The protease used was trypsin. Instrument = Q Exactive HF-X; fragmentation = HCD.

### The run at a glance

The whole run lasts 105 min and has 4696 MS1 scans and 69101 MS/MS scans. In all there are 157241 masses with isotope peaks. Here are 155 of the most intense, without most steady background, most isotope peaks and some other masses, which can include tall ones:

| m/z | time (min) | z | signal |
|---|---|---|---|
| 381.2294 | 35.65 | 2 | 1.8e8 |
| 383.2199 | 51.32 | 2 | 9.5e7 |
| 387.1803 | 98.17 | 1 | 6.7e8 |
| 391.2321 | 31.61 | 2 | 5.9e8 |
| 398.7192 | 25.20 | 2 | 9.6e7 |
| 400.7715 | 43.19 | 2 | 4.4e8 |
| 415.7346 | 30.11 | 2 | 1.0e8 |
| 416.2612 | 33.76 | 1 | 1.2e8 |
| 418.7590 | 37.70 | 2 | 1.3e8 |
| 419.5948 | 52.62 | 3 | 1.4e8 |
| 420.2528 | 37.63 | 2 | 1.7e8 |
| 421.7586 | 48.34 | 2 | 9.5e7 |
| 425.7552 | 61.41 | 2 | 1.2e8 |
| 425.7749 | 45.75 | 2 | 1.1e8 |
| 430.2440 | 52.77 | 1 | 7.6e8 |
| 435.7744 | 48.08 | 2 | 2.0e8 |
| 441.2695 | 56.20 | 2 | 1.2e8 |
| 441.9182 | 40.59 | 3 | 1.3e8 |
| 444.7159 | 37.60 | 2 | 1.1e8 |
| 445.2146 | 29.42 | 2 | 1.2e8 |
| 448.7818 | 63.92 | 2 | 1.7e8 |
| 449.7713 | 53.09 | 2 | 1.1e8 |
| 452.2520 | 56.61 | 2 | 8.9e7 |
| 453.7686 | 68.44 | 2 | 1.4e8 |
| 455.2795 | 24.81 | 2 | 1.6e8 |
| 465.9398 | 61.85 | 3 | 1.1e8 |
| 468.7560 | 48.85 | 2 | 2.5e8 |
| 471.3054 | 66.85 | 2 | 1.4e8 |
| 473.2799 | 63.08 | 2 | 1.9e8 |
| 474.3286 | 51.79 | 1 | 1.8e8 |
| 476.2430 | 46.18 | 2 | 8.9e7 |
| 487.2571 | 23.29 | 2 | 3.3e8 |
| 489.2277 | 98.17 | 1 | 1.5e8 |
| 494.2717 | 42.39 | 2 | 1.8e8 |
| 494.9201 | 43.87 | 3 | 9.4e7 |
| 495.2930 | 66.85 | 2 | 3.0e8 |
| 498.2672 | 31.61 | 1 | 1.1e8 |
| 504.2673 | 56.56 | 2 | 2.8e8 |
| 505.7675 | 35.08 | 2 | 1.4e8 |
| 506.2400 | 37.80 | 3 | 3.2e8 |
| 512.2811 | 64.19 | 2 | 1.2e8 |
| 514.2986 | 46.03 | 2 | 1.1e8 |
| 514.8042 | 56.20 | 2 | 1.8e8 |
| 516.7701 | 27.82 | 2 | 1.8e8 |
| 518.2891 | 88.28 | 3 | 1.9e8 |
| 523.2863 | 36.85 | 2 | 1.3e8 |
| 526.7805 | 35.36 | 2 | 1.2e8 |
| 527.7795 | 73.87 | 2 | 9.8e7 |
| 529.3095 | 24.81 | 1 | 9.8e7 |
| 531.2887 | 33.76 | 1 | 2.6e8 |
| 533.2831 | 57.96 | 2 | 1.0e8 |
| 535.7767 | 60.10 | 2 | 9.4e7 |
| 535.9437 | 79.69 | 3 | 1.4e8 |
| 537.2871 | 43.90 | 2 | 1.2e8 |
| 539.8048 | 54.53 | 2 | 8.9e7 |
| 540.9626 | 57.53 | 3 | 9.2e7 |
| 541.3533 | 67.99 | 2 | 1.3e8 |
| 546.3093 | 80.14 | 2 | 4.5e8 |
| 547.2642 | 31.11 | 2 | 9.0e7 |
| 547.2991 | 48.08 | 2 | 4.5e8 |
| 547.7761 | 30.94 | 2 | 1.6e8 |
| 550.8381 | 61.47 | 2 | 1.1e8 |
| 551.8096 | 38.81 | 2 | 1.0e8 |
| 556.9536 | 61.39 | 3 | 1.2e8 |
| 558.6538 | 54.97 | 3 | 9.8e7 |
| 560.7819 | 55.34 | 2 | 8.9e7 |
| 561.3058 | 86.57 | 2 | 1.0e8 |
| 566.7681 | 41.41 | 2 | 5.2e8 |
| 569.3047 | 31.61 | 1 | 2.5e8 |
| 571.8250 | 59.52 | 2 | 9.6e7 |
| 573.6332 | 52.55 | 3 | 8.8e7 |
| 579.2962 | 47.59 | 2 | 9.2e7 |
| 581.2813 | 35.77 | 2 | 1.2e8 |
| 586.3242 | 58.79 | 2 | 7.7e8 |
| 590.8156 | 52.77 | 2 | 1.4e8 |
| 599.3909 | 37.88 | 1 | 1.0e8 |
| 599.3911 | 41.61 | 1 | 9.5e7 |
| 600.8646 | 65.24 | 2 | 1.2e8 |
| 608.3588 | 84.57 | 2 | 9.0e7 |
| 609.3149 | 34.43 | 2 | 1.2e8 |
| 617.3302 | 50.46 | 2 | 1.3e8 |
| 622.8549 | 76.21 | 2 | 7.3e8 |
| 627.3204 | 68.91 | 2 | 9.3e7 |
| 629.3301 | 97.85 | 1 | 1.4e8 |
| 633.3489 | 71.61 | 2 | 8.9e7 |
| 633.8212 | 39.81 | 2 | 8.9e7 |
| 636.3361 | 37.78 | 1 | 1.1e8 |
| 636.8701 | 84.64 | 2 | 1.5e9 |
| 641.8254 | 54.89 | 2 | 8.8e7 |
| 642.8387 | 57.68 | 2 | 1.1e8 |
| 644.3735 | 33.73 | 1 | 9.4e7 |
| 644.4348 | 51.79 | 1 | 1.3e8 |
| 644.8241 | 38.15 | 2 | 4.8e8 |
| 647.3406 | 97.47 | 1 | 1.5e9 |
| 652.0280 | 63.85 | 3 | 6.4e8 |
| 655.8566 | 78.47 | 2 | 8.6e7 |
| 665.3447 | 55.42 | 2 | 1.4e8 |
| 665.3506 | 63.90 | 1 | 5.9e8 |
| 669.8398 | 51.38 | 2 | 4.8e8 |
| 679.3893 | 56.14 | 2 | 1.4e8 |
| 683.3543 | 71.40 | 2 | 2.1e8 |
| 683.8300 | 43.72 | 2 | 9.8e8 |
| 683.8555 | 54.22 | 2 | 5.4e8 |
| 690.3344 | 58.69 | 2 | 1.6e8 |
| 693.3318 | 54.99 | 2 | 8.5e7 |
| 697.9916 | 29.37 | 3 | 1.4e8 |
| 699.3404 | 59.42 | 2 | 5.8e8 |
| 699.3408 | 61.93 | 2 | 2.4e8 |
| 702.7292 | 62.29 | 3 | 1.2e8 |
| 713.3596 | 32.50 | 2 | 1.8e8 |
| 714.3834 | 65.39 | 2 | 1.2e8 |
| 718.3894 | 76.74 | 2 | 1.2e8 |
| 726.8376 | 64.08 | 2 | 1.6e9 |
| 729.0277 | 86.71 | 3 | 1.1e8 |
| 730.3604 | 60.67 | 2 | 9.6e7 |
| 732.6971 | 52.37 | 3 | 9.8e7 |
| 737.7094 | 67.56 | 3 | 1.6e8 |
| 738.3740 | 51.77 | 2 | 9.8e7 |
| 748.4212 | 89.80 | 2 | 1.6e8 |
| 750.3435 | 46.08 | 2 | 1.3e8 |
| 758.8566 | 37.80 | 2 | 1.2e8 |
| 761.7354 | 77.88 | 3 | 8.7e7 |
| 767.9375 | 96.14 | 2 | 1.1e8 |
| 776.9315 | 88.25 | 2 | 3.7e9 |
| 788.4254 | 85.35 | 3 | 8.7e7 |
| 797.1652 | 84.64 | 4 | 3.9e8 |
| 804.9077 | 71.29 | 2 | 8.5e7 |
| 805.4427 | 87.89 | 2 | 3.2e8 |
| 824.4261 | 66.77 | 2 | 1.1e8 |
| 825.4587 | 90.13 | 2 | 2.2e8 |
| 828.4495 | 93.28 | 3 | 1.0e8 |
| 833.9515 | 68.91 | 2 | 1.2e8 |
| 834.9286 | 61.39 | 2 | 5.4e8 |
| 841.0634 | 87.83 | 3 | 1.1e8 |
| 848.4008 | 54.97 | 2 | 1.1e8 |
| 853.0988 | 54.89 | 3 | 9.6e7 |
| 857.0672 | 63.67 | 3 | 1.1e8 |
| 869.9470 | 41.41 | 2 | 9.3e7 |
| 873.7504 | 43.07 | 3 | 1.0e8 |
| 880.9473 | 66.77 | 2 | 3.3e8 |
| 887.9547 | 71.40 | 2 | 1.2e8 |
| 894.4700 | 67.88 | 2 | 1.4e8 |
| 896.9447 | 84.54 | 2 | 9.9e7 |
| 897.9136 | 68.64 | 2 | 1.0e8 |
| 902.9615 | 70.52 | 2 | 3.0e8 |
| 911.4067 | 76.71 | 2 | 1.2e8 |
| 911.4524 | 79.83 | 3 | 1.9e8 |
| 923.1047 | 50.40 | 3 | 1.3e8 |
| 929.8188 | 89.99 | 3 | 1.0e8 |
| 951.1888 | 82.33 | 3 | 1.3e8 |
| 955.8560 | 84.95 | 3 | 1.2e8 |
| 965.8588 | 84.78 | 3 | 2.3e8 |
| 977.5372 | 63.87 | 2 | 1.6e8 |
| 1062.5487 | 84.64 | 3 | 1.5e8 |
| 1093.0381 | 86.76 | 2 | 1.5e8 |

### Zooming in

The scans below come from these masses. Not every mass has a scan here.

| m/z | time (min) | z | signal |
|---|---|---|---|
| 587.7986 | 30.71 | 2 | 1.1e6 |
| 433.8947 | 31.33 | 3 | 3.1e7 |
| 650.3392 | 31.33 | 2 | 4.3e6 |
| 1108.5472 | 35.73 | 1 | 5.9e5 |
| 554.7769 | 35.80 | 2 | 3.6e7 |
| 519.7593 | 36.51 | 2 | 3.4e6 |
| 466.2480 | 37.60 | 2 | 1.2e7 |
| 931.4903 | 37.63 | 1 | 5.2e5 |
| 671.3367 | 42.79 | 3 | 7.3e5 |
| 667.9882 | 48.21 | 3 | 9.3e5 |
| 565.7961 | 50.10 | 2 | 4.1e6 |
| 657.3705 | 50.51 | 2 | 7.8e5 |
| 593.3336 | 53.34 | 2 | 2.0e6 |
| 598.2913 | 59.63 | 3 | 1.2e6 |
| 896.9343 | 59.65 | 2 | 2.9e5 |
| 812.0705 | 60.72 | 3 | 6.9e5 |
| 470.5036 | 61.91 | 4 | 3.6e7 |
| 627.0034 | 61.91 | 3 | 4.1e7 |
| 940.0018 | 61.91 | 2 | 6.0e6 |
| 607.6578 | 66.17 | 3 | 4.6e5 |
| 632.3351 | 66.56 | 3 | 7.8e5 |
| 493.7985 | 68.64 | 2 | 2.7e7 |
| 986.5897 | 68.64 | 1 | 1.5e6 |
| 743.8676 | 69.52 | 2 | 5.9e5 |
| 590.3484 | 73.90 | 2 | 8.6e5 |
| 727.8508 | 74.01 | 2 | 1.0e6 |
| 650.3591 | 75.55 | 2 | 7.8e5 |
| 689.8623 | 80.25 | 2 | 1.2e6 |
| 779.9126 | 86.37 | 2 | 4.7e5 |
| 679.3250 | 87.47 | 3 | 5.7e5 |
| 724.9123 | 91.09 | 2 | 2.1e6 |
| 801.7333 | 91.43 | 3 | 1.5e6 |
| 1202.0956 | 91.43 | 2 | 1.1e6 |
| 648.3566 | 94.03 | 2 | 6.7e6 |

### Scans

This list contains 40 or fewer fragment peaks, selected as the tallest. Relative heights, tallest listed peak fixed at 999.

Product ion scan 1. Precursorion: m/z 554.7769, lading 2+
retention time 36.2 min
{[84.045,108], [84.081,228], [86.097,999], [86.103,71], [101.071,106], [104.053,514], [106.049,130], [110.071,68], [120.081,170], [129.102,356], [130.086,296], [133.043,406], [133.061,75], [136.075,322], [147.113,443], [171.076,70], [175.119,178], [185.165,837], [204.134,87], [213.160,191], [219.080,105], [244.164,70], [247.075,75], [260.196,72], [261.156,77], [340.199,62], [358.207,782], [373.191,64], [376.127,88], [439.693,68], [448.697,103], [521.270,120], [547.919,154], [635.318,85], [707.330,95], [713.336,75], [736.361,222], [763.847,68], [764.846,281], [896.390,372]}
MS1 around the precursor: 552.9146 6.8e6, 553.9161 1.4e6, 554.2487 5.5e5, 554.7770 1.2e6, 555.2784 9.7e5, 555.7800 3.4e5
Assignment: VLC(cam)TNYPGGK - almost certain
Ion assignments:
  147.11 y_1 +K
  204.13 y_2 +G
  261.16 y_3 +G
  358.21 y_4 +P
  521.27 y_5 +Y
  635.32 y_6 +N
  736.36 y_7 +T
  896.39 y_8 +C(cam)
  448.70 y_8^2
  213.16 b_2 +VL
  373.19 b_3 +C(cam)
  129.10 y_1-H2O
  130.09 y_1-NH3
  340.20 y_4-H2O
  439.69 y_8-H2O^2
  185.17 a_2
  376.13 int. C(cam)TN
  84.08 immonium K-NH3
  86.10 immonium L/I
  133.04 immonium C(cam)
  136.08 immonium Y

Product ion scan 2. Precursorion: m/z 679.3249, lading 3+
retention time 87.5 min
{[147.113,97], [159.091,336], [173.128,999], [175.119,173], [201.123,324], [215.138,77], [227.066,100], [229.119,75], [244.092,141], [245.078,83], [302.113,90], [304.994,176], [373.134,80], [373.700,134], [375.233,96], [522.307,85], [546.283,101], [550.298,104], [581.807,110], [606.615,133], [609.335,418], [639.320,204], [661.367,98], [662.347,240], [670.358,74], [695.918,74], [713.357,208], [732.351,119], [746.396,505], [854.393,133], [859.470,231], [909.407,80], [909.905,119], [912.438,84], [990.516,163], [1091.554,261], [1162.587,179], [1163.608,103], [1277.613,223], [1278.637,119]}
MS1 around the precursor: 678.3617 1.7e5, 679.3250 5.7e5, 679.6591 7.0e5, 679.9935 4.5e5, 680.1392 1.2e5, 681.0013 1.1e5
Assignment: SLQDEWDATMLHSFSLR - almost certain
Ion assignments:
  175.12 y_1 +R
  375.23 y_3 +SL
  522.31 y_4 +F
  609.34 y_5 +S
  746.40 y_6 +H
  373.70 y_6^2
  859.47 y_7 +L
  990.52 y_8 +M
  1091.55 y_9 +T
  546.28 y_9^2
  1162.59 y_10 +A
  581.81 y_10^2
  1277.61 y_11 +D
  639.32 y_11^2
  732.35 y_12^2 +W
  854.39 y_14^2 +DE
  201.12 b_2 +SL
  909.41 y_15-H2O^2
  909.91 y_15-NH3^2
  173.13 a_2
  227.07 int. DE-H2O
  244.09 int. QD
  245.08 int. DE
  302.11 int. WD
  373.13 int. QDE
  159.09 immonium W

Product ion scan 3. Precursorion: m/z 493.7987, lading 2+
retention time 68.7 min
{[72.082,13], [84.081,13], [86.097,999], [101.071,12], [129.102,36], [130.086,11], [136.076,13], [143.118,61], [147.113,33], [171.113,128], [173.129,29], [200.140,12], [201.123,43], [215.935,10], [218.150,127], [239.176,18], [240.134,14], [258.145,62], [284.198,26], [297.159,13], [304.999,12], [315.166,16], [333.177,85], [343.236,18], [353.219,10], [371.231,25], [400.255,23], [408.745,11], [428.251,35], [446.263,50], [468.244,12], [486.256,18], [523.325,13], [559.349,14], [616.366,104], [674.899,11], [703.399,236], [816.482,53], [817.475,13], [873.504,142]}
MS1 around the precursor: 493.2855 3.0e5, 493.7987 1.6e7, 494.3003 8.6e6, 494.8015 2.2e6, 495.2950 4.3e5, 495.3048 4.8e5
Assignment: LGLSGLIDAK - almost certain
Ion assignments:
  147.11 y_1 +K
  218.15 y_2 +A
  333.18 y_3 +D
  446.26 y_4 +I
  559.35 y_5 +L
  616.37 y_6 +G
  703.40 y_7 +S
  816.48 y_8 +L
  408.75 y_8^2
  873.50 y_9 +G
  171.11 b_2 +LG
  284.20 b_3 +L
  371.23 b_4 +S
  428.25 b_5 +G
  129.10 y_1-H2O
  130.09 y_1-NH3
  200.14 y_2-H2O
  201.12 y_2-NH3
  315.17 y_3-H2O
  353.22 b_4-H2O
  523.33 b_6-H2O
  143.12 a_2
  343.24 a_4
  400.26 a_5
  240.13 int. GLS-H2O
  258.15 int. GLS
  84.08 immonium K-NH3
  86.10 immonium L/I

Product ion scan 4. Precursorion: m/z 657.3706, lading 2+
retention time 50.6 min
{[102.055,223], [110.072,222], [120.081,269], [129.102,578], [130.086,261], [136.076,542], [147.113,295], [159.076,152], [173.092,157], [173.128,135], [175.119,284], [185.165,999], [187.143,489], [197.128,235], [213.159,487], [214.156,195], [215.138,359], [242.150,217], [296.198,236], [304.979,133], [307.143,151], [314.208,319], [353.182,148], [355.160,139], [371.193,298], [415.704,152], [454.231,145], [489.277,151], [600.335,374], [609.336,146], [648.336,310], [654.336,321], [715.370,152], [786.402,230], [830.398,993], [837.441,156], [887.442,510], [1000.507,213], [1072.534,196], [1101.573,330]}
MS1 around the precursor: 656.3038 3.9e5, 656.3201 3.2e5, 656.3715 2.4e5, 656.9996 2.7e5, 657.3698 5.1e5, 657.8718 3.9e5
Assignment: VITITGEPEQVK - highly likely
Ion assignments:
  147.11 y_1 +K
  600.34 y_5
  786.40 y_7 +GE
  887.44 y_8 +T
  1101.57 y_10 +TI
  213.16 b_2 +VI
  314.21 b_3 +T
  129.10 y_1-H2O
  130.09 y_1-NH3
  296.20 b_3-H2O
  185.17 a_2
  355.16 int. PEQ
  454.23 int. PEQV
  102.06 immonium E

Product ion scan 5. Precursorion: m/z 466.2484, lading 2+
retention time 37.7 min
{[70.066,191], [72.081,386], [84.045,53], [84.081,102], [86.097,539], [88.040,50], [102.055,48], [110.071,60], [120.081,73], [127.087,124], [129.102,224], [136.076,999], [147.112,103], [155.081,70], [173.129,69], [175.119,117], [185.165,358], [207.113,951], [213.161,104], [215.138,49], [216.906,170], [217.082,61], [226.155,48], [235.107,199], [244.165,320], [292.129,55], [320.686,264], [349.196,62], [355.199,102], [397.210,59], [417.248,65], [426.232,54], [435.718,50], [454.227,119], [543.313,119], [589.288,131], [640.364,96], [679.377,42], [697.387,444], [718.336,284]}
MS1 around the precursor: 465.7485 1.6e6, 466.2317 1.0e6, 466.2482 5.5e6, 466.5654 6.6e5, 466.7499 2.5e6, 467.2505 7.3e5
Assignment: AYGPGLEPK - almost certain
Ion assignments:
  147.11 y_1 +K
  244.17 y_2 +P
  543.31 y_5 +GLE
  640.36 y_6 +P
  320.69 y_6^2
  697.39 y_7 +G
  349.20 y_7^2
  235.11 b_2 +AY
  292.13 b_3 +G
  129.10 y_1-H2O
  226.16 y_2-H2O
  355.20 y_3-H2O
  679.38 y_7-H2O
  207.11 a_2
  127.09 int. GP-CO
  155.08 int. GP
  397.21 int. PGLE
  70.07 immonium P
  84.05 immonium E-H2O
  84.08 immonium K-NH3
  86.10 immonium L/I
  102.06 immonium E
  136.08 immonium Y

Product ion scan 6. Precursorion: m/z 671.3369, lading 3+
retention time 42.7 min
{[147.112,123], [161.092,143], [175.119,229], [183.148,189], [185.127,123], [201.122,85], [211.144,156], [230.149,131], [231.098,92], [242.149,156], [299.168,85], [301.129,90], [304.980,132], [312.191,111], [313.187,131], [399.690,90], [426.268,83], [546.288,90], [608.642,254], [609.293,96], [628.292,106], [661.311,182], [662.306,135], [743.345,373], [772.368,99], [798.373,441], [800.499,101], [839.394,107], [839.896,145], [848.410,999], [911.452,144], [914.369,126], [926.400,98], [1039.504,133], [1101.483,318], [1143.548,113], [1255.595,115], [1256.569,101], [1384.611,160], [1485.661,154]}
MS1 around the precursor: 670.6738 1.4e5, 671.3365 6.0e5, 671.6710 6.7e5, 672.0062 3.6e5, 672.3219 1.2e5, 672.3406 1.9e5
Assignment: STKPLTESEQIHDEIER - almost certain
Ion assignments:
  175.12 y_1 +R
  546.29 y_4 +EIE
  661.31 y_5 +D
  798.37 y_6 +H
  399.69 y_6^2
  911.45 y_7 +I
  1039.50 y_8 +Q
  1255.60 y_10 +SE
  628.29 y_10^2
  1384.61 y_11 +E
  1485.66 y_12 +T
  743.35 y_12^2
  848.41 y_14^2 +PL
  608.64 y_15^3 +K
  839.39 y_14-H2O^2
  839.90 y_14-NH3^2
  299.17 b_3-H2O
  161.09 a_2
  183.15 int. PL-CO
  211.14 int. PL
  230.15 int. TK
  231.10 int. TE
  242.15 int. QI
  312.19 int. PLT

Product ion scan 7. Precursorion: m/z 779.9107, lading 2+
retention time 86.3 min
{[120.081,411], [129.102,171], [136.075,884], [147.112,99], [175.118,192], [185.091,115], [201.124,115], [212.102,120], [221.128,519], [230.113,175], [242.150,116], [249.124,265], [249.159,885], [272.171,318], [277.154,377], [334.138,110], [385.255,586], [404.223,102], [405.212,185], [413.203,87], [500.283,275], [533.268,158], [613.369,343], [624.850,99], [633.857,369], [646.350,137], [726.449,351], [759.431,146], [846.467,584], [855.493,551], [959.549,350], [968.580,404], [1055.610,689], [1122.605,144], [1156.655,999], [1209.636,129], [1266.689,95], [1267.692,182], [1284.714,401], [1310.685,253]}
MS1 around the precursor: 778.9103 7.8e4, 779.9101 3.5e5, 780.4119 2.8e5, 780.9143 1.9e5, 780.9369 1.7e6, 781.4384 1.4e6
Assignment: TFTSYLSLLEQTR - almost certain
Ion assignments:
  175.12 y_1 +R
  404.22 y_3 +QT
  533.27 y_4 +E
  646.35 y_5 +L
  759.43 y_6 +L
  846.47 y_7 +S
  959.55 y_8 +L
  1122.61 y_9 +Y
  1209.64 y_10 +S
  1310.69 y_11 +T
  249.12 b_2 +TF
  221.13 a_2
  120.08 immonium F
  136.08 immonium Y

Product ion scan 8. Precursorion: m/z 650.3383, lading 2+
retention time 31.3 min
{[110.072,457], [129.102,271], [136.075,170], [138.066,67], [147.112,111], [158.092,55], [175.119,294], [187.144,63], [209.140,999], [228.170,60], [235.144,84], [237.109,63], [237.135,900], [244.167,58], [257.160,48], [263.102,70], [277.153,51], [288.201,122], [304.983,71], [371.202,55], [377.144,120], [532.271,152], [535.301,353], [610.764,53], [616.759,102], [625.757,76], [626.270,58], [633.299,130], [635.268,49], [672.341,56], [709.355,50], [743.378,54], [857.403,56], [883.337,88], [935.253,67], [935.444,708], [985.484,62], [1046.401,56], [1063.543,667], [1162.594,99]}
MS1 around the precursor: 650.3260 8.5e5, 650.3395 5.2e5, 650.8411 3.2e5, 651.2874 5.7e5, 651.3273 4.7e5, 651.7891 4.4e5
Assignment: HVKPEEYEIR - almost certain
Ion assignments:
  175.12 y_1 +R
  288.20 y_2 +I
  709.36 y_5 +EYE
  935.44 y_7 +PE
  1063.54 y_8 +K
  532.27 y_8^2
  1162.59 y_9 +V
  237.14 b_2 +HV
  158.09 y_1-NH3
  209.14 a_2
  228.17 int. VK
  110.07 immonium H
  136.08 immonium Y

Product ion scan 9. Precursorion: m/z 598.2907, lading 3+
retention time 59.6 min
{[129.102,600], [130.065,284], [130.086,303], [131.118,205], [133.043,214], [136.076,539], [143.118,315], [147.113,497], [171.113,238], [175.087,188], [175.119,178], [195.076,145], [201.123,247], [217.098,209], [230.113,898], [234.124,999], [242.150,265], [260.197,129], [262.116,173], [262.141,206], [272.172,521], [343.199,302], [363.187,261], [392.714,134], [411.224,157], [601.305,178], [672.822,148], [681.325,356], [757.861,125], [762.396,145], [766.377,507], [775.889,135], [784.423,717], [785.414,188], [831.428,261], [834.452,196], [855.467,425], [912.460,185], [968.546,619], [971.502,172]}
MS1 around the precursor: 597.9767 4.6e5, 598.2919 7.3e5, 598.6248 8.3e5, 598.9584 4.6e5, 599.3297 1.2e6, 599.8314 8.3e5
Assignment: NFGLC(cam)TEHTGSLLTDK - almost certain
Ion assignments:
  147.11 y_1 +K
  262.14 y_2 +D
  363.19 y_3 +T
  834.45 y_8
  971.50 y_9 +H
  601.31 y_11^2 +TE
  681.33 y_12^2 +C(cam)
  262.12 b_2 +NF
  766.38 b_14^2
  129.10 y_1-H2O
  130.09 y_1-NH3
  757.86 b_14-NH3^2
  234.12 a_2
  133.04 immonium C(cam)

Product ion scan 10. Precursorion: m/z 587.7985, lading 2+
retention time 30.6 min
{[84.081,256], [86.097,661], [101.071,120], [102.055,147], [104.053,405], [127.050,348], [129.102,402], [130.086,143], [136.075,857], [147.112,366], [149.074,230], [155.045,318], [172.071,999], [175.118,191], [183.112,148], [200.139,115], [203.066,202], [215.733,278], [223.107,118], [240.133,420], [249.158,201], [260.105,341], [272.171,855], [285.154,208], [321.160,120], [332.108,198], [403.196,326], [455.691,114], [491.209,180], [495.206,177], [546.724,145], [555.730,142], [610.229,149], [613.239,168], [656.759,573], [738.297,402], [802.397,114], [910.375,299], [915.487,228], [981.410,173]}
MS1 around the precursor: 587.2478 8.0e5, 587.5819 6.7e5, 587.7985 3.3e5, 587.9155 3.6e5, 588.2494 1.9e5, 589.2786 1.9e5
Assignment: MQLEQAQQAK - about even
Ion assignments:
  147.11 y_1 +K
  802.40 y_7
  915.49 y_8 +L
  260.11 b_2 +MQ
  129.10 y_1-H2O
  130.09 y_1-NH3
  200.14 y_2-H2O
  84.08 immonium K-NH3
  86.10 immonium L/I
  101.07 immonium Q
  102.06 immonium E
  104.05 immonium M

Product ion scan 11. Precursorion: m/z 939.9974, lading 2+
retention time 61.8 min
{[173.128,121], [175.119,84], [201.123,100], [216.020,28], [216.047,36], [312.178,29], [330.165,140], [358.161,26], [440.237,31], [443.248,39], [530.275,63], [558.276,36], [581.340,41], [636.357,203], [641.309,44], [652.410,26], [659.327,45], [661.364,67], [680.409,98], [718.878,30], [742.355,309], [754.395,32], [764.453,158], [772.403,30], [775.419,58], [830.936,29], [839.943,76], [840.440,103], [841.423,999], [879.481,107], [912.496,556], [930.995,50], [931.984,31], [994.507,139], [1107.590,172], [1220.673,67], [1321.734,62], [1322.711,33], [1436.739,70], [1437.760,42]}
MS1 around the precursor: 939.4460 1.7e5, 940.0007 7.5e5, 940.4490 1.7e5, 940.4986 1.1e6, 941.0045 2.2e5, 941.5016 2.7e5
Assignment: TVELDTLLDDKPVQHR - almost certain
Ion assignments:
  175.12 y_1 +R
  312.18 y_2 +H
  440.24 y_3 +Q
  636.36 y_5 +PV
  764.45 y_6 +K
  879.48 y_7 +D
  994.51 y_8 +D
  1107.59 y_9 +L
  1220.67 y_10 +L
  1321.73 y_11 +T
  661.36 y_11^2
  1436.74 y_12 +D
  718.88 y_12^2
  775.42 y_13^2 +L
  839.94 y_14^2 +E
  201.12 b_2 +TV
  330.17 b_3 +E
  443.25 b_4 +L
  558.28 b_5 +D
  659.33 b_6 +T
  772.40 b_7 +L
  830.94 y_14-H2O^2
  641.31 b_6-H2O
  754.40 b_7-H2O
  173.13 a_2
  931.00 precursor-H2O^2
  358.16 int. ELD
  840.44 y_14^2 M+1

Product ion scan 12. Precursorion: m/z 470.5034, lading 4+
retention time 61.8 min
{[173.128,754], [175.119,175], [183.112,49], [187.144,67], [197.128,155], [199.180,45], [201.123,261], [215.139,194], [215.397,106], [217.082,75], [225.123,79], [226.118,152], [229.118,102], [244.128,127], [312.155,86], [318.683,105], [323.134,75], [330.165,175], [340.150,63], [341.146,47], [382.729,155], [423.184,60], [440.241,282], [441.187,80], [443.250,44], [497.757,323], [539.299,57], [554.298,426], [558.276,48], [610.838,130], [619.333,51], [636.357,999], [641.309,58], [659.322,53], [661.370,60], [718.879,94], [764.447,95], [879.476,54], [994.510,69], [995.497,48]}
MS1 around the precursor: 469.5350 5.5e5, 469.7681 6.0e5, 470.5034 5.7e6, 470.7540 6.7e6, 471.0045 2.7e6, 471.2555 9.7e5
Same neutral mass as scan 11, at another charge and at about the same time. The peaks in common include scan 11's y_1, y_3, y_5, y_6, y_7, y_8, y_11^2 and y_12^2.
Assignment: TVELDTLLDDKPVQHR - almost certain
Ion assignments:
  175.12 y_1 +R
  440.24 y_3 +QH
  539.30 y_4 +V
  636.36 y_5 +P
  318.68 y_5^2
  764.45 y_6 +K
  382.73 y_6^2
  879.48 y_7 +D
  994.51 y_8 +D
  497.76 y_8^2
  554.30 y_9^2 +L
  610.84 y_10^2 +L
  661.37 y_11^2 +T
  718.88 y_12^2 +D
  201.12 b_2 +TV
  330.17 b_3 +E
  443.25 b_4 +L
  558.28 b_5 +D
  659.32 b_6 +T
  619.33 y_5-NH3
  183.11 b_2-H2O
  312.16 b_3-H2O
  641.31 b_6-H2O
  173.13 a_2
  187.14 int. TL-CO
  197.13 int. PV
  215.14 int. TL
  217.08 int. DT
  229.12 int. VE
  244.13 int. DK

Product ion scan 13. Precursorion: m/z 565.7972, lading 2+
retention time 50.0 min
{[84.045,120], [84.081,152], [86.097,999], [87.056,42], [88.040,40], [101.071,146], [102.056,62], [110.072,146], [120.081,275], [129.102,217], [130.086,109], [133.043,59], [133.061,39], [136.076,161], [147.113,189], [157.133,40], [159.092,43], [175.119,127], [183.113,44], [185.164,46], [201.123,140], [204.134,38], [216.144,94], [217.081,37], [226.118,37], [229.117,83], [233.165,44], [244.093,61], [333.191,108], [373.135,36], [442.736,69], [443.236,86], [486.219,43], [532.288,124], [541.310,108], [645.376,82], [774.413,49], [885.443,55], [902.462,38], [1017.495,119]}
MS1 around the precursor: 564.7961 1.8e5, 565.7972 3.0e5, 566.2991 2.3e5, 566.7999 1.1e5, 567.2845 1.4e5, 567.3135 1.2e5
Assignment: IDQEIAQWK - almost certain
Ion assignments:
  147.11 y_1 +K
  333.19 y_2 +W
  532.29 y_4 +AQ
  645.38 y_5 +I
  774.41 y_6 +E
  902.46 y_7 +Q
  1017.50 y_8 +D
  229.12 b_2 +ID
  486.22 b_4 +QE
  129.10 y_1-H2O
  130.09 y_1-NH3
  443.24 y_3-H2O
  885.44 y_7-NH3
  442.74 y_7-H2O^2
  201.12 a_2
  244.09 int. DQ
  373.14 int. DQE
  84.05 immonium E-H2O
  84.08 immonium K-NH3
  86.10 immonium L/I
  88.04 immonium D
  101.07 immonium Q
  102.06 immonium E
  159.09 immonium W

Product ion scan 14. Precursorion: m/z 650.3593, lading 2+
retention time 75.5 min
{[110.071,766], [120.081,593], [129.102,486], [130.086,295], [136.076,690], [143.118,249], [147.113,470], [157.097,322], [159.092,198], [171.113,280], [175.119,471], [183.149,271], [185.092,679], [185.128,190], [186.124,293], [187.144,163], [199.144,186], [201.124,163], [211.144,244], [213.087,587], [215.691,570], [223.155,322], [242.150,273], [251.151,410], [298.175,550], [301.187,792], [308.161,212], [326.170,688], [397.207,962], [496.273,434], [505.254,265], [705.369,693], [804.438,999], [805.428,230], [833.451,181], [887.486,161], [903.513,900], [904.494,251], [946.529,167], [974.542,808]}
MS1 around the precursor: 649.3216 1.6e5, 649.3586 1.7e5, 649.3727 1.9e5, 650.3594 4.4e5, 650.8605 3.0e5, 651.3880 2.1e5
Assignment: DPIAVVSIAGMAR - almost certain
Ion assignments:
  175.12 y_1 +R
  505.25 y_5
  705.37 y_7 +SI
  804.44 y_8 +V
  903.51 y_9 +V
  974.54 y_10 +A
  213.09 b_2 +DP
  326.17 b_3 +I
  397.21 b_4 +A
  496.27 b_5 +V
  308.16 b_3-H2O
  185.09 a_2
  298.18 a_3
  143.12 int. AV-CO
  171.11 int. AV
  183.15 int. PI-CO
  185.13 int. IA
  199.14 int. VV
  201.12 int. SI
  211.14 int. PI
  242.15 int. IAG

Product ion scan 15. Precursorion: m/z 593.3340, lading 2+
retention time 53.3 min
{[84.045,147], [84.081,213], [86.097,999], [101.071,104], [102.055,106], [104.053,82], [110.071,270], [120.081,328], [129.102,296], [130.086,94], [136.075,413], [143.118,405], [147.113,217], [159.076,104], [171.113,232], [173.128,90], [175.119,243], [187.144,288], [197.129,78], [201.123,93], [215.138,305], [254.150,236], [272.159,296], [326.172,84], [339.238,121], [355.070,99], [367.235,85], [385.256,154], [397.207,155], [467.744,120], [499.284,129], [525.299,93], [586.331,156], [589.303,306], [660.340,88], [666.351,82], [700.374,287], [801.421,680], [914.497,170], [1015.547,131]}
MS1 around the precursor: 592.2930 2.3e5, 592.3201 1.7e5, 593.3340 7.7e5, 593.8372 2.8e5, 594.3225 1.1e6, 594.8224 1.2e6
Assignment: GLTLTNSNPIR - almost certain
Ion assignments:
  175.12 y_1 +R
  385.26 y_3 +PI
  586.33 y_5 +SN
  700.37 y_6 +N
  914.50 y_8 +LT
  1015.55 y_9 +T
  171.11 b_2 +GL
  272.16 b_3 +T
  254.15 b_3-H2O
  367.24 b_4-H2O
  143.12 a_2
  187.14 int. LT-CO
  197.13 int. LT-H2O
  215.14 int. LT
  86.10 immonium L/I

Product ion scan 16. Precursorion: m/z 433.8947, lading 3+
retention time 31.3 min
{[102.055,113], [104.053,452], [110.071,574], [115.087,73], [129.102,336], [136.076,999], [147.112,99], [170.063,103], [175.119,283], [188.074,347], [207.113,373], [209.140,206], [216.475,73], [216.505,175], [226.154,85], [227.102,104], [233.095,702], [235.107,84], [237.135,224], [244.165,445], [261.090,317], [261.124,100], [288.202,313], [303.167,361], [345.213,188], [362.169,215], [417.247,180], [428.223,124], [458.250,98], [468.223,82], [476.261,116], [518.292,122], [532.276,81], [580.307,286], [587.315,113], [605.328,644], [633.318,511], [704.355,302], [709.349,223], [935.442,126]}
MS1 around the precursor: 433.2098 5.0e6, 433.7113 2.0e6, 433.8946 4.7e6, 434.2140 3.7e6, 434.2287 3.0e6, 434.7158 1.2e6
Same neutral mass as scan 8, at another charge and at about the same time. Shared peaks include scan 8's b_2, y_1, y_2, y_5, y_7 and y_8^2.
Assignment: HVKPEEYEIR - almost certain
Ion assignments:
  175.12 y_1 +R
  288.20 y_2 +I
  417.25 y_3 +E
  580.31 y_4 +Y
  709.35 y_5 +E
  935.44 y_7 +PE
  468.22 y_7^2
  532.28 y_8^2 +K
  237.14 b_2 +HV
  209.14 a_2
  428.22 precursor-NH3^3
  102.06 immonium E
  110.07 immonium H
  136.08 immonium Y

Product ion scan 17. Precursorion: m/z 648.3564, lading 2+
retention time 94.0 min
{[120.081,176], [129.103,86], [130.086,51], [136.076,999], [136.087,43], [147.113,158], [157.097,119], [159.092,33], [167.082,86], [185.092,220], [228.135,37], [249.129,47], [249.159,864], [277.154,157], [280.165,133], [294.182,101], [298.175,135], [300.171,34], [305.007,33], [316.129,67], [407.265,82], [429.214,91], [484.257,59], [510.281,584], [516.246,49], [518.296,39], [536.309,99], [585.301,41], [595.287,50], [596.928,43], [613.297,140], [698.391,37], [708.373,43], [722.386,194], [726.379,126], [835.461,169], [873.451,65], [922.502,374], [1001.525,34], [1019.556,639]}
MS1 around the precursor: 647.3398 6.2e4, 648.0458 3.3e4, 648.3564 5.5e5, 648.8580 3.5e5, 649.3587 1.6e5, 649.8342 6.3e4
Assignment: IYPSLWELFK - almost certain
Ion assignments:
  147.11 y_1 +K
  294.18 y_2 +F
  407.27 y_3 +L
  536.31 y_4 +E
  722.39 y_5 +W
  922.50 y_7 +SL
  1019.56 y_8 +P
  510.28 y_8^2
  277.15 b_2 +IY
  129.10 y_1-H2O
  130.09 y_1-NH3
  518.30 y_4-H2O
  249.16 a_2
  157.10 int. PS-CO
  167.08 int. PS-H2O
  185.09 int. PS
  280.17 int. PSL-H2O
  298.18 int. PSL
  300.17 int. LW
  316.13 int. WE
  429.21 int. LWE
  484.26 int. PSLW
  516.25 int. SLWE
  613.30 int. PSLWE
  726.38 int. PSLWEL
  120.08 immonium F
  136.08 immonium Y
  159.09 immonium W

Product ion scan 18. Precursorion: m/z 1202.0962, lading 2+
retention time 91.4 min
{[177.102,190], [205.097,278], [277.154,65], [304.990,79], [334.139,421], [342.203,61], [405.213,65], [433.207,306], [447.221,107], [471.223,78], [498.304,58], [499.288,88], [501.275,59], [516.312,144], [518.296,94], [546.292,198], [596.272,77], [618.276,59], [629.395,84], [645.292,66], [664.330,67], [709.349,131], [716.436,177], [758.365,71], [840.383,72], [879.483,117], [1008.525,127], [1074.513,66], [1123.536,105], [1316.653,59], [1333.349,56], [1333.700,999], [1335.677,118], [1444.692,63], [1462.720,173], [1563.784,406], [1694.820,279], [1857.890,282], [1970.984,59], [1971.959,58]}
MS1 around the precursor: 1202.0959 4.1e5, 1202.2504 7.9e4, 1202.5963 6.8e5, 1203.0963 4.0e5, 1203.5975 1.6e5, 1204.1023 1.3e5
Assignment: GFEVLYMTEPIDEYSIQQLK - almost certain
Ion assignments:
  516.31 y_4
  629.40 y_5 +I
  716.44 y_6 +S
  879.48 y_7 +Y
  1008.53 y_8 +E
  1333.70 y_11 +PID
  1462.72 y_12 +E
  1563.78 y_13 +T
  1694.82 y_14 +M
  1857.89 y_15 +Y
  1970.98 y_16 +L
  205.10 b_2 +GF
  334.14 b_3 +E
  433.21 b_4 +V
  546.29 b_5 +L
  709.35 b_6 +Y
  840.38 b_7 +M
  498.30 y_4-H2O
  499.29 y_4-NH3
  1316.65 y_11-NH3
  177.10 a_2
  405.21 a_4
  518.30 a_5
  277.15 int. LY
  342.20 int. EVL
  618.28 int. PIDEY

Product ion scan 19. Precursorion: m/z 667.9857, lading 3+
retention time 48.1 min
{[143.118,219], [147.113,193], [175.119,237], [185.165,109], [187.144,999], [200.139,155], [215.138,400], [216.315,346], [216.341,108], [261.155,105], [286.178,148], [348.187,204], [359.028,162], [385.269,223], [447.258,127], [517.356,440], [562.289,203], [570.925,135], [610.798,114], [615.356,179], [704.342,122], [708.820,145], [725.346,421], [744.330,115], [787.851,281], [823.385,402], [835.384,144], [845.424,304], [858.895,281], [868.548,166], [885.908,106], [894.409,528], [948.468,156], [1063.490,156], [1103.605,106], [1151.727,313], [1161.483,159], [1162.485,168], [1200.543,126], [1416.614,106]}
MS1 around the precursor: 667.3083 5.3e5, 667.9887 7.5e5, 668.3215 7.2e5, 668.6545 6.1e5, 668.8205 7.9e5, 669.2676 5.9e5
Assignment: no reliable match
Some peaks fit a peptide that may have been co-isolated: GLYGEHSDSSGAIYDVSNK/3 at m/z 666.97, with y_1 147.11, y_2 261.16, y_3 348.19, y_4 447.26, y_6 725.35, b_7 744.33, b_12 1161.48

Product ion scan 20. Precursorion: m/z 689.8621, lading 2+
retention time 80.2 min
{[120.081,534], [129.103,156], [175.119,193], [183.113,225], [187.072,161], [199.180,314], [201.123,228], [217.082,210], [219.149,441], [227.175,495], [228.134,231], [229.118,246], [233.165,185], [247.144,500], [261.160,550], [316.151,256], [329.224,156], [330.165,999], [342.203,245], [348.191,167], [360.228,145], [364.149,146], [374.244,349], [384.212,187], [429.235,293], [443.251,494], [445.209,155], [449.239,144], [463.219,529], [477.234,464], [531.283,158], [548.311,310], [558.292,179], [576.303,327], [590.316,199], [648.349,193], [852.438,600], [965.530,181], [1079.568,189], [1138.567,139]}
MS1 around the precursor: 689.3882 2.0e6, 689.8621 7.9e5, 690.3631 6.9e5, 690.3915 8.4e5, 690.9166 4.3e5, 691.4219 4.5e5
Assignment: DALNLGFSGVMVR - almost certain
Ion assignments:
  175.12 y_1 +R
  648.35 y_6
  852.44 y_8 +GF
  965.53 y_9 +L
  1079.57 y_10 +N
  187.07 b_2 +DA
  531.28 y_10-H2O^2
  120.08 immonium F

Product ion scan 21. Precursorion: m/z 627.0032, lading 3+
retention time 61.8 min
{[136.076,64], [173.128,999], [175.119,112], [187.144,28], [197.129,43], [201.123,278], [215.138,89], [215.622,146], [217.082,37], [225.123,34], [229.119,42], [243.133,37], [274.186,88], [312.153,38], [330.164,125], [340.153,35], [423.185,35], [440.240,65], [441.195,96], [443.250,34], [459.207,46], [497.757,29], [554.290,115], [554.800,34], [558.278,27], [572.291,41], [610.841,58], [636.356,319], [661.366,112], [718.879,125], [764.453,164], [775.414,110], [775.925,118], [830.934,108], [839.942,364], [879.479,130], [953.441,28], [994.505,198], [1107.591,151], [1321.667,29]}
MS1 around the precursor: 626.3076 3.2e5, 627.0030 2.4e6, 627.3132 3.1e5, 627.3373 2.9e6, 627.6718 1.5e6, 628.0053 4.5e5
Same neutral mass as scan 12, at another charge and at about the same time. Recurring here: scan 12's y_5, y_6, y_7, y_8, y_8^2, y_10^2, y_11^2 and y_12^2.
Assignment: TVELDTLLDDKPVQHR - almost certain
Ion assignments:
  175.12 y_1 +R
  440.24 y_3 +QH
  636.36 y_5 +PV
  764.45 y_6 +K
  879.48 y_7 +D
  994.51 y_8 +D
  497.76 y_8^2
  1107.59 y_9 +L
  610.84 y_10^2 +L
  661.37 y_11^2 +T
  718.88 y_12^2 +D
  775.41 y_13^2 +L
  839.94 y_14^2 +E
  201.12 b_2 +TV
  330.16 b_3 +E
  443.25 b_4 +L
  558.28 b_5 +D
  830.93 y_14-H2O^2
  312.15 b_3-H2O
  173.13 a_2
  187.14 int. TL-CO
  197.13 int. PV
  215.14 int. TL
  217.08 int. DT
  225.12 int. EL-H2O
  229.12 int. VE
  243.13 int. EL
  459.21 int. ELDT

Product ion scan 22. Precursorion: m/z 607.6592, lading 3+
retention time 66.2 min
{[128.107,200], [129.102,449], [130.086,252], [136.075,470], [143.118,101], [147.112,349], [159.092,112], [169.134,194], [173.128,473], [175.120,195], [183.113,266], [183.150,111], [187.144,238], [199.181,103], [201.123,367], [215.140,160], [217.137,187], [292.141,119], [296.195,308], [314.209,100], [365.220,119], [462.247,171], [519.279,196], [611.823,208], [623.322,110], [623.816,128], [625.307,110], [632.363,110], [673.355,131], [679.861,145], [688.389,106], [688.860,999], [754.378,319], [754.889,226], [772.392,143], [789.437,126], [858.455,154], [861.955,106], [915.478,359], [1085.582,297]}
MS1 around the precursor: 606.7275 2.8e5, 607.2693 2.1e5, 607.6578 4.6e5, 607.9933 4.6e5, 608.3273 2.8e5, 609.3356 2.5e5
Assignment: VTLMPGHGIGPEISDAVK - almost certain
Ion assignments:
  147.11 y_1 +K
  519.28 y_5
  632.36 y_6 +I
  858.46 y_8 +PE
  915.48 y_9 +G
  1085.58 y_11 +GI
  611.82 y_12^2 +H
  688.86 y_14^2 +PG
  754.38 y_15^2 +M
  201.12 b_2 +VT
  314.21 b_3 +L
  129.10 y_1-H2O
  130.09 y_1-NH3
  679.86 y_14-H2O^2
  183.11 b_2-H2O
  296.20 b_3-H2O
  173.13 a_2
  187.14 int. TL-CO
  215.14 int. TL
  292.14 int. PGH
  462.25 int. PGHGI

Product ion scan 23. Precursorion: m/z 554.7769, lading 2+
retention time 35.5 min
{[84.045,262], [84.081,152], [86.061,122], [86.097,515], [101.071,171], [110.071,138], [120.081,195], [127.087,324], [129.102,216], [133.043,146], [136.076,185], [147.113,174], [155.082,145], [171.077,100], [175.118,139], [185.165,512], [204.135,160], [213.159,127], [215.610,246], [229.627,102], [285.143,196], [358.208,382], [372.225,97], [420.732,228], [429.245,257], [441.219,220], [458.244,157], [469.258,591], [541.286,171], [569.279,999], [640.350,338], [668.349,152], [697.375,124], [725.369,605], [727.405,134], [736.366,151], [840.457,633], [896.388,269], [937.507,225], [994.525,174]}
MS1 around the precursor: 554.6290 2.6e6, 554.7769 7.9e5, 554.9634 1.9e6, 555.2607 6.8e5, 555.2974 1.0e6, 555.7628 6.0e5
The same precursor as scan 1. Recurring here: that scan's b_2, y_1, y_2, y_4, y_7 and y_8.
Assignment: VLC(cam)TNYPGGK - almost certain
Ion assignments:
  147.11 y_1 +K
  204.14 y_2 +G
  358.21 y_4 +PG
  736.37 y_7 +TNY
  896.39 y_8 +C(cam)
  213.16 b_2 +VL
  129.10 y_1-H2O
  185.17 a_2
  84.08 immonium K-NH3
  86.10 immonium L/I
  133.04 immonium C(cam)
  136.08 immonium Y

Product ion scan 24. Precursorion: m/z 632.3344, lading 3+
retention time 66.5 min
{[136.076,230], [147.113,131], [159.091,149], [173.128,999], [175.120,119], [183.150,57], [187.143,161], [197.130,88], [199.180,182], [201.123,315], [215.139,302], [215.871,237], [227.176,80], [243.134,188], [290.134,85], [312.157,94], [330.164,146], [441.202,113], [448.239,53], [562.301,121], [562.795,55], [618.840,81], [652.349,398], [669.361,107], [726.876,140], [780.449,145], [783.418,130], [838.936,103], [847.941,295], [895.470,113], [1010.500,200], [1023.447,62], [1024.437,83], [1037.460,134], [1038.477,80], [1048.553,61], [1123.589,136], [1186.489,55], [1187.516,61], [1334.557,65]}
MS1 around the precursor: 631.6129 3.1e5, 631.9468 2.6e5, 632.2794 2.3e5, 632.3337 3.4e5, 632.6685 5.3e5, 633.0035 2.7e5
Assignment: TVELDTLLDDKP(ox)VQHR - about even or TVELDTLLDDKPVQH(ox)R - less likely
The fragments leave the site open.
Ion assignments for the first candidate:
  175.12 y_1 +R
  652.35 y_5
  780.45 y_6 +K
  895.47 y_7 +D
  448.24 y_7^2
  1010.50 y_8 +D
  1123.59 y_9 +L
  562.30 y_9^2
  618.84 y_10^2 +L
  669.36 y_11^2 +T
  726.88 y_12^2 +D
  783.42 y_13^2 +L
  847.94 y_14^2 +E
  201.12 b_2 +TV
  330.16 b_3 +E
  838.94 y_14-H2O^2
  312.16 b_3-H2O
  173.13 a_2
  187.14 int. TL-CO
  197.13 int. TL-H2O
  199.18 int. LL-CO
  215.14 int. TL
  227.18 int. LL
  243.13 int. EL

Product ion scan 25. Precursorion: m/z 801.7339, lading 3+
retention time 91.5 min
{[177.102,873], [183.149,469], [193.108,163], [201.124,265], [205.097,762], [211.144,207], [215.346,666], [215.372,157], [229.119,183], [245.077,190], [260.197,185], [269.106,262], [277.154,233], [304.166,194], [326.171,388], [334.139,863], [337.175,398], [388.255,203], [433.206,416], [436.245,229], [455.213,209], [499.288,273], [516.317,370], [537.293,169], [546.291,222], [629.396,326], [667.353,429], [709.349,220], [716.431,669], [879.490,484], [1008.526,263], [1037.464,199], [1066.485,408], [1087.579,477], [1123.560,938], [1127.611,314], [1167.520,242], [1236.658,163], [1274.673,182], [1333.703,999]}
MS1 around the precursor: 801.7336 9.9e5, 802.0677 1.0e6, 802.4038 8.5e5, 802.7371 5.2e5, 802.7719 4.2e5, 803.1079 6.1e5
Same neutral mass as scan 18, at another charge and at about the same time. Recurring here: that scan's b_5, b_6, y_4, y_5, y_6, y_7, y_8 and y_11.
Assignment: GFEVLYMTEPIDEYSIQQLK - almost certain
Ion assignments:
  260.20 y_2 +LK
  388.26 y_3 +Q
  516.32 y_4 +Q
  629.40 y_5 +I
  716.43 y_6 +S
  879.49 y_7 +Y
  1008.53 y_8 +E
  1123.56 y_9 +D
  1236.66 y_10 +I
  1333.70 y_11 +P
  667.35 y_11^2
  205.10 b_2 +GF
  334.14 b_3 +E
  433.21 b_4 +V
  546.29 b_5 +L
  709.35 b_6 +Y
  499.29 y_4-NH3
  177.10 a_2
  183.15 int. PI-CO
  201.12 int. SI
  211.14 int. PI
  229.12 int. EV
  245.08 int. DE
  277.15 int. LY
  326.17 int. PID
  455.21 int. EPID

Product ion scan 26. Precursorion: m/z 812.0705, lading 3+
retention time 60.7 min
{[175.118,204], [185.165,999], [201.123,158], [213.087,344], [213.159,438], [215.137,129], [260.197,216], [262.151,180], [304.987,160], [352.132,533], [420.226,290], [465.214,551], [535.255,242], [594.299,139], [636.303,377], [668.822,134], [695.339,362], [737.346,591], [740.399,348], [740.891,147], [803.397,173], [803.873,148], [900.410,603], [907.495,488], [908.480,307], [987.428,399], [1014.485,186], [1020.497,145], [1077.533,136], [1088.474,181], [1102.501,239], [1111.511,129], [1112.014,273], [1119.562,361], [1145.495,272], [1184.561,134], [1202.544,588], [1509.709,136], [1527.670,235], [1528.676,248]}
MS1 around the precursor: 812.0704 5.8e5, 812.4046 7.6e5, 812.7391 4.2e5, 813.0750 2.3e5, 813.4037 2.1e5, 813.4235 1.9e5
Assignment: VISAGQHLTPDIGGTSYTTDC(cam)LK - almost certain
Ion assignments:
  260.20 y_2 +LK
  420.23 y_3 +C(cam)
  535.26 y_4 +D
  636.30 y_5 +T
  737.35 y_6 +T
  900.41 y_7 +Y
  987.43 y_8 +S
  1088.47 y_9 +T
  1145.50 y_10 +G
  1202.54 y_11 +G
  1527.67 y_14 +PDI
  1111.51 y_21^2
  213.16 b_2 +VI
  907.50 b_9
  1119.56 b_11 +PD
  1509.71 y_14-H2O
  1102.50 y_21-H2O^2
  185.17 a_2
  201.12 int. IS
  213.09 int. PD
  215.14 int. LT
  1112.01 y_21^2 M+1
  1528.68 y_14 M+1

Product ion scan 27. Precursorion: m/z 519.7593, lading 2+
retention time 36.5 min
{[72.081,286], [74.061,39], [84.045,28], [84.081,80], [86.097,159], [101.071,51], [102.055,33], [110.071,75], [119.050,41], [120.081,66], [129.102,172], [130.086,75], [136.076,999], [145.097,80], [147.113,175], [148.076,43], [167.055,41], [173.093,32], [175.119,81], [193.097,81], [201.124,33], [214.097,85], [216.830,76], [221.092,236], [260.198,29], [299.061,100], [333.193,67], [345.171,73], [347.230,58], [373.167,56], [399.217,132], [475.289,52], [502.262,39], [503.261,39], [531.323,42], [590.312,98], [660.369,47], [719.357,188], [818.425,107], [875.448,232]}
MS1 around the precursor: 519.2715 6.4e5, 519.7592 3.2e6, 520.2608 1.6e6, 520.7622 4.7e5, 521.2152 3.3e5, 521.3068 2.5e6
Assignment: YGVEDQSLK - almost certain
Ion assignments:
  147.11 y_1 +K
  260.20 y_2 +L
  347.23 y_3 +S
  475.29 y_4 +Q
  590.31 y_5 +D
  719.36 y_6 +E
  818.43 y_7 +V
  875.45 y_8 +G
  221.09 b_2 +YG
  129.10 y_1-H2O
  130.09 y_1-NH3
  193.10 a_2
  201.12 int. SL
  72.08 immonium V
  84.05 immonium E-H2O
  84.08 immonium K-NH3
  86.10 immonium L/I
  101.07 immonium Q
  102.06 immonium E
  136.08 immonium Y

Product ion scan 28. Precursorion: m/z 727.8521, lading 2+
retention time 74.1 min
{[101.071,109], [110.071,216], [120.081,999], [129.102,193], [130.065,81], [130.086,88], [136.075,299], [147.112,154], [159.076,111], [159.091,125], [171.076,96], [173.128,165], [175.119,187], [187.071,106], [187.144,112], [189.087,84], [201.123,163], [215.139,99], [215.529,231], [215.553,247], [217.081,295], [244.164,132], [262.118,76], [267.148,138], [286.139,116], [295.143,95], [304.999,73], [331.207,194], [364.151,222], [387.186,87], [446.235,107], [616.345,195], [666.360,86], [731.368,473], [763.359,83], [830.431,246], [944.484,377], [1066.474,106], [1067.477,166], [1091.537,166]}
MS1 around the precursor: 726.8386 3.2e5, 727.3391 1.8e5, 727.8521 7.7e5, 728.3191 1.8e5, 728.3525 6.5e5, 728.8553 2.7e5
Assignment: TDFFNVDAVDVGR - almost certain
Ion assignments:
  175.12 y_1 +R
  331.21 y_3 +VG
  446.24 y_4 +D
  616.35 y_6 +AV
  731.37 y_7 +D
  830.43 y_8 +V
  944.48 y_9 +N
  1091.54 y_10 +F
  217.08 b_2 +TD
  364.15 b_3 +F
  189.09 a_2
  159.08 int. DA-CO
  187.07 int. DA
  262.12 int. FN
  267.15 int. FF-CO
  286.14 int. VDA
  295.14 int. FF
  120.08 immonium F

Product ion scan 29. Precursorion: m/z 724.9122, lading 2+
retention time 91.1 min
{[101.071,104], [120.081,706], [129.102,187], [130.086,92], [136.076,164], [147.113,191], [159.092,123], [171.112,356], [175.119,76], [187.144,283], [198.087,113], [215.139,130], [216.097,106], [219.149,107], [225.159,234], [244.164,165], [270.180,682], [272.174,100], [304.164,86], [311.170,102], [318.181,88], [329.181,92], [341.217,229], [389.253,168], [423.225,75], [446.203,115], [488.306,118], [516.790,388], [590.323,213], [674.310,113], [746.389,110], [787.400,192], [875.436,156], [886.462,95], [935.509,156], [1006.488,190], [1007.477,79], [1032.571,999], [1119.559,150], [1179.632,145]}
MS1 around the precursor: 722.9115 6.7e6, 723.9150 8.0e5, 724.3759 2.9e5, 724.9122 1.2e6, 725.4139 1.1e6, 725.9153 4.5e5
Assignment: IGVFPSNFVELVK - almost certain
Ion assignments:
  147.11 y_1 +K
  488.31 y_4 +ELV
  935.51 y_8
  1032.57 y_9 +P
  516.79 y_9^2
  1179.63 y_10 +F
  590.32 y_10^2
  171.11 b_2 +IG
  270.18 b_3 +V
  129.10 y_1-H2O
  130.09 y_1-NH3
  304.16 int. GVF
  446.20 int. FPSN
  674.31 int. PSNFVE
  120.08 immonium F

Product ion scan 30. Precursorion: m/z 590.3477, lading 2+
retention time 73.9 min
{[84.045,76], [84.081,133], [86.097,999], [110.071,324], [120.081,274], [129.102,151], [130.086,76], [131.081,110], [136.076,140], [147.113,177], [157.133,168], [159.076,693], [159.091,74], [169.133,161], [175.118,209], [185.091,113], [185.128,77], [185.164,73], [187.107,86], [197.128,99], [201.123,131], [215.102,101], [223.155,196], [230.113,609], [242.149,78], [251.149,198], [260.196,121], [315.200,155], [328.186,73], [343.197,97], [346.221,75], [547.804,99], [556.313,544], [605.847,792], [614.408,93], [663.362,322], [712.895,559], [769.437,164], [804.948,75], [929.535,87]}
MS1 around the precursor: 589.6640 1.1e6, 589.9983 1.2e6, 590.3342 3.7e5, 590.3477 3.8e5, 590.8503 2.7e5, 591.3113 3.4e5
Assignment: HLLWIAADLK - highly likely
Ion assignments:
  147.11 y_1 +K
  260.20 y_2 +L
  929.54 y_8
  251.15 b_2 +HL
  129.10 y_1-H2O
  130.09 y_1-NH3
  346.22 b_3-H2O
  223.16 a_2
  84.08 immonium K-NH3
  86.10 immonium L/I
  110.07 immonium H
  159.09 immonium W

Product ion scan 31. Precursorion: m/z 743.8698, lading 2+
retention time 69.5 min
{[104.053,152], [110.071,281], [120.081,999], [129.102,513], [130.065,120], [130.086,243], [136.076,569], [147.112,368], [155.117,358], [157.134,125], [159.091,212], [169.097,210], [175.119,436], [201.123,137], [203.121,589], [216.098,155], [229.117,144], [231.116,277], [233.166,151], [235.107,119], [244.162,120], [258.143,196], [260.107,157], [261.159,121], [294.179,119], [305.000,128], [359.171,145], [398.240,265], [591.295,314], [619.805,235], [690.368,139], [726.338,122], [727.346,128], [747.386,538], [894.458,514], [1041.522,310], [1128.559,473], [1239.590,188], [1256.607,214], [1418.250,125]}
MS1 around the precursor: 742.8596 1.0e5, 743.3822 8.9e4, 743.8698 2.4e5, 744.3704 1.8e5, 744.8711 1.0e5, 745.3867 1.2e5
Assignment: VMQSFFGVSEVEK - almost certain
Ion assignments:
  147.11 y_1 +K
  591.30 y_5
  690.37 y_6 +V
  747.39 y_7 +G
  894.46 y_8 +F
  1041.52 y_9 +F
  1128.56 y_10 +S
  1256.61 y_11 +Q
  231.12 b_2 +VM
  359.17 b_3 +Q
  129.10 y_1-H2O
  130.09 y_1-NH3
  258.14 y_2-H2O
  1239.59 y_11-NH3
  619.81 y_11-H2O^2
  203.12 a_2
  201.12 int. EV-CO
  216.10 int. QS
  229.12 int. EV
  235.11 int. SF
  260.11 int. MQ
  104.05 immonium M
  120.08 immonium F

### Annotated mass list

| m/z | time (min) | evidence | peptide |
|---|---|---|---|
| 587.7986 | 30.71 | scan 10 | MQLEQAQQAK (uncertain) |
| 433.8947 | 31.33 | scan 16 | HVKPEEYEIR |
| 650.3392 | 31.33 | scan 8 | HVKPEEYEIR |
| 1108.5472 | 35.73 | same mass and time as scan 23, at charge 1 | VLC(cam)TNYPGGK |
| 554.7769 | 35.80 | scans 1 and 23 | VLC(cam)TNYPGGK |
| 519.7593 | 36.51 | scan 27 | YGVEDQSLK |
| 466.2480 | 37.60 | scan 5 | AYGPGLEPK |
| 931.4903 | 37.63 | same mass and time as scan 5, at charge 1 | AYGPGLEPK |
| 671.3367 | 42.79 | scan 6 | STKPLTESEQIHDEIER |
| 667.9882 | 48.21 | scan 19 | unassigned |
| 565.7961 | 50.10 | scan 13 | IDQEIAQWK |
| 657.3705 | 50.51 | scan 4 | VITITGEPEQVK |
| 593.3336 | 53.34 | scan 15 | GLTLTNSNPIR |
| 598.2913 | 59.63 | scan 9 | NFGLC(cam)TEHTGSLLTDK |
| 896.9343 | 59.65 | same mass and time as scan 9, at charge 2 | NFGLC(cam)TEHTGSLLTDK |
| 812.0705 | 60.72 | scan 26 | VISAGQHLTPDIGGTSYTTDC(cam)LK |
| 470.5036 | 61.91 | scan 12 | TVELDTLLDDKPVQHR |
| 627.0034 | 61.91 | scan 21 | TVELDTLLDDKPVQHR |
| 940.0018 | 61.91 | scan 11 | TVELDTLLDDKPVQHR |
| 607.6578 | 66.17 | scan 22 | VTLMPGHGIGPEISDAVK |
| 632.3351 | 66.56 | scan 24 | TVELDTLLDDKP(ox)VQHR (only a guess) |
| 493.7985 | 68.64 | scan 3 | LGLSGLIDAK |
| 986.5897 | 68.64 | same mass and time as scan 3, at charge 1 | LGLSGLIDAK |
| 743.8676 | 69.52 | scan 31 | VMQSFFGVSEVEK |
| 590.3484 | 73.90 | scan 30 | HLLWIAADLK |
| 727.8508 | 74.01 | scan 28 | TDFFNVDAVDVGR |
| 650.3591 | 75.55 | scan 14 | DPIAVVSIAGMAR |
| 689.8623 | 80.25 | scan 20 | DALNLGFSGVMVR |
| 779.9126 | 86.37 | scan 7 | TFTSYLSLLEQTR |
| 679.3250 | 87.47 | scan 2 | SLQDEWDATMLHSFSLR |
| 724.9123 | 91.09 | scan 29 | IGVFPSNFVELVK |
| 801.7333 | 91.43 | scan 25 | GFEVLYMTEPIDEYSIQQLK |
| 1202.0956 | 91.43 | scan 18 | GFEVLYMTEPIDEYSIQQLK |
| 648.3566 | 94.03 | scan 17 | IYPSLWELFK |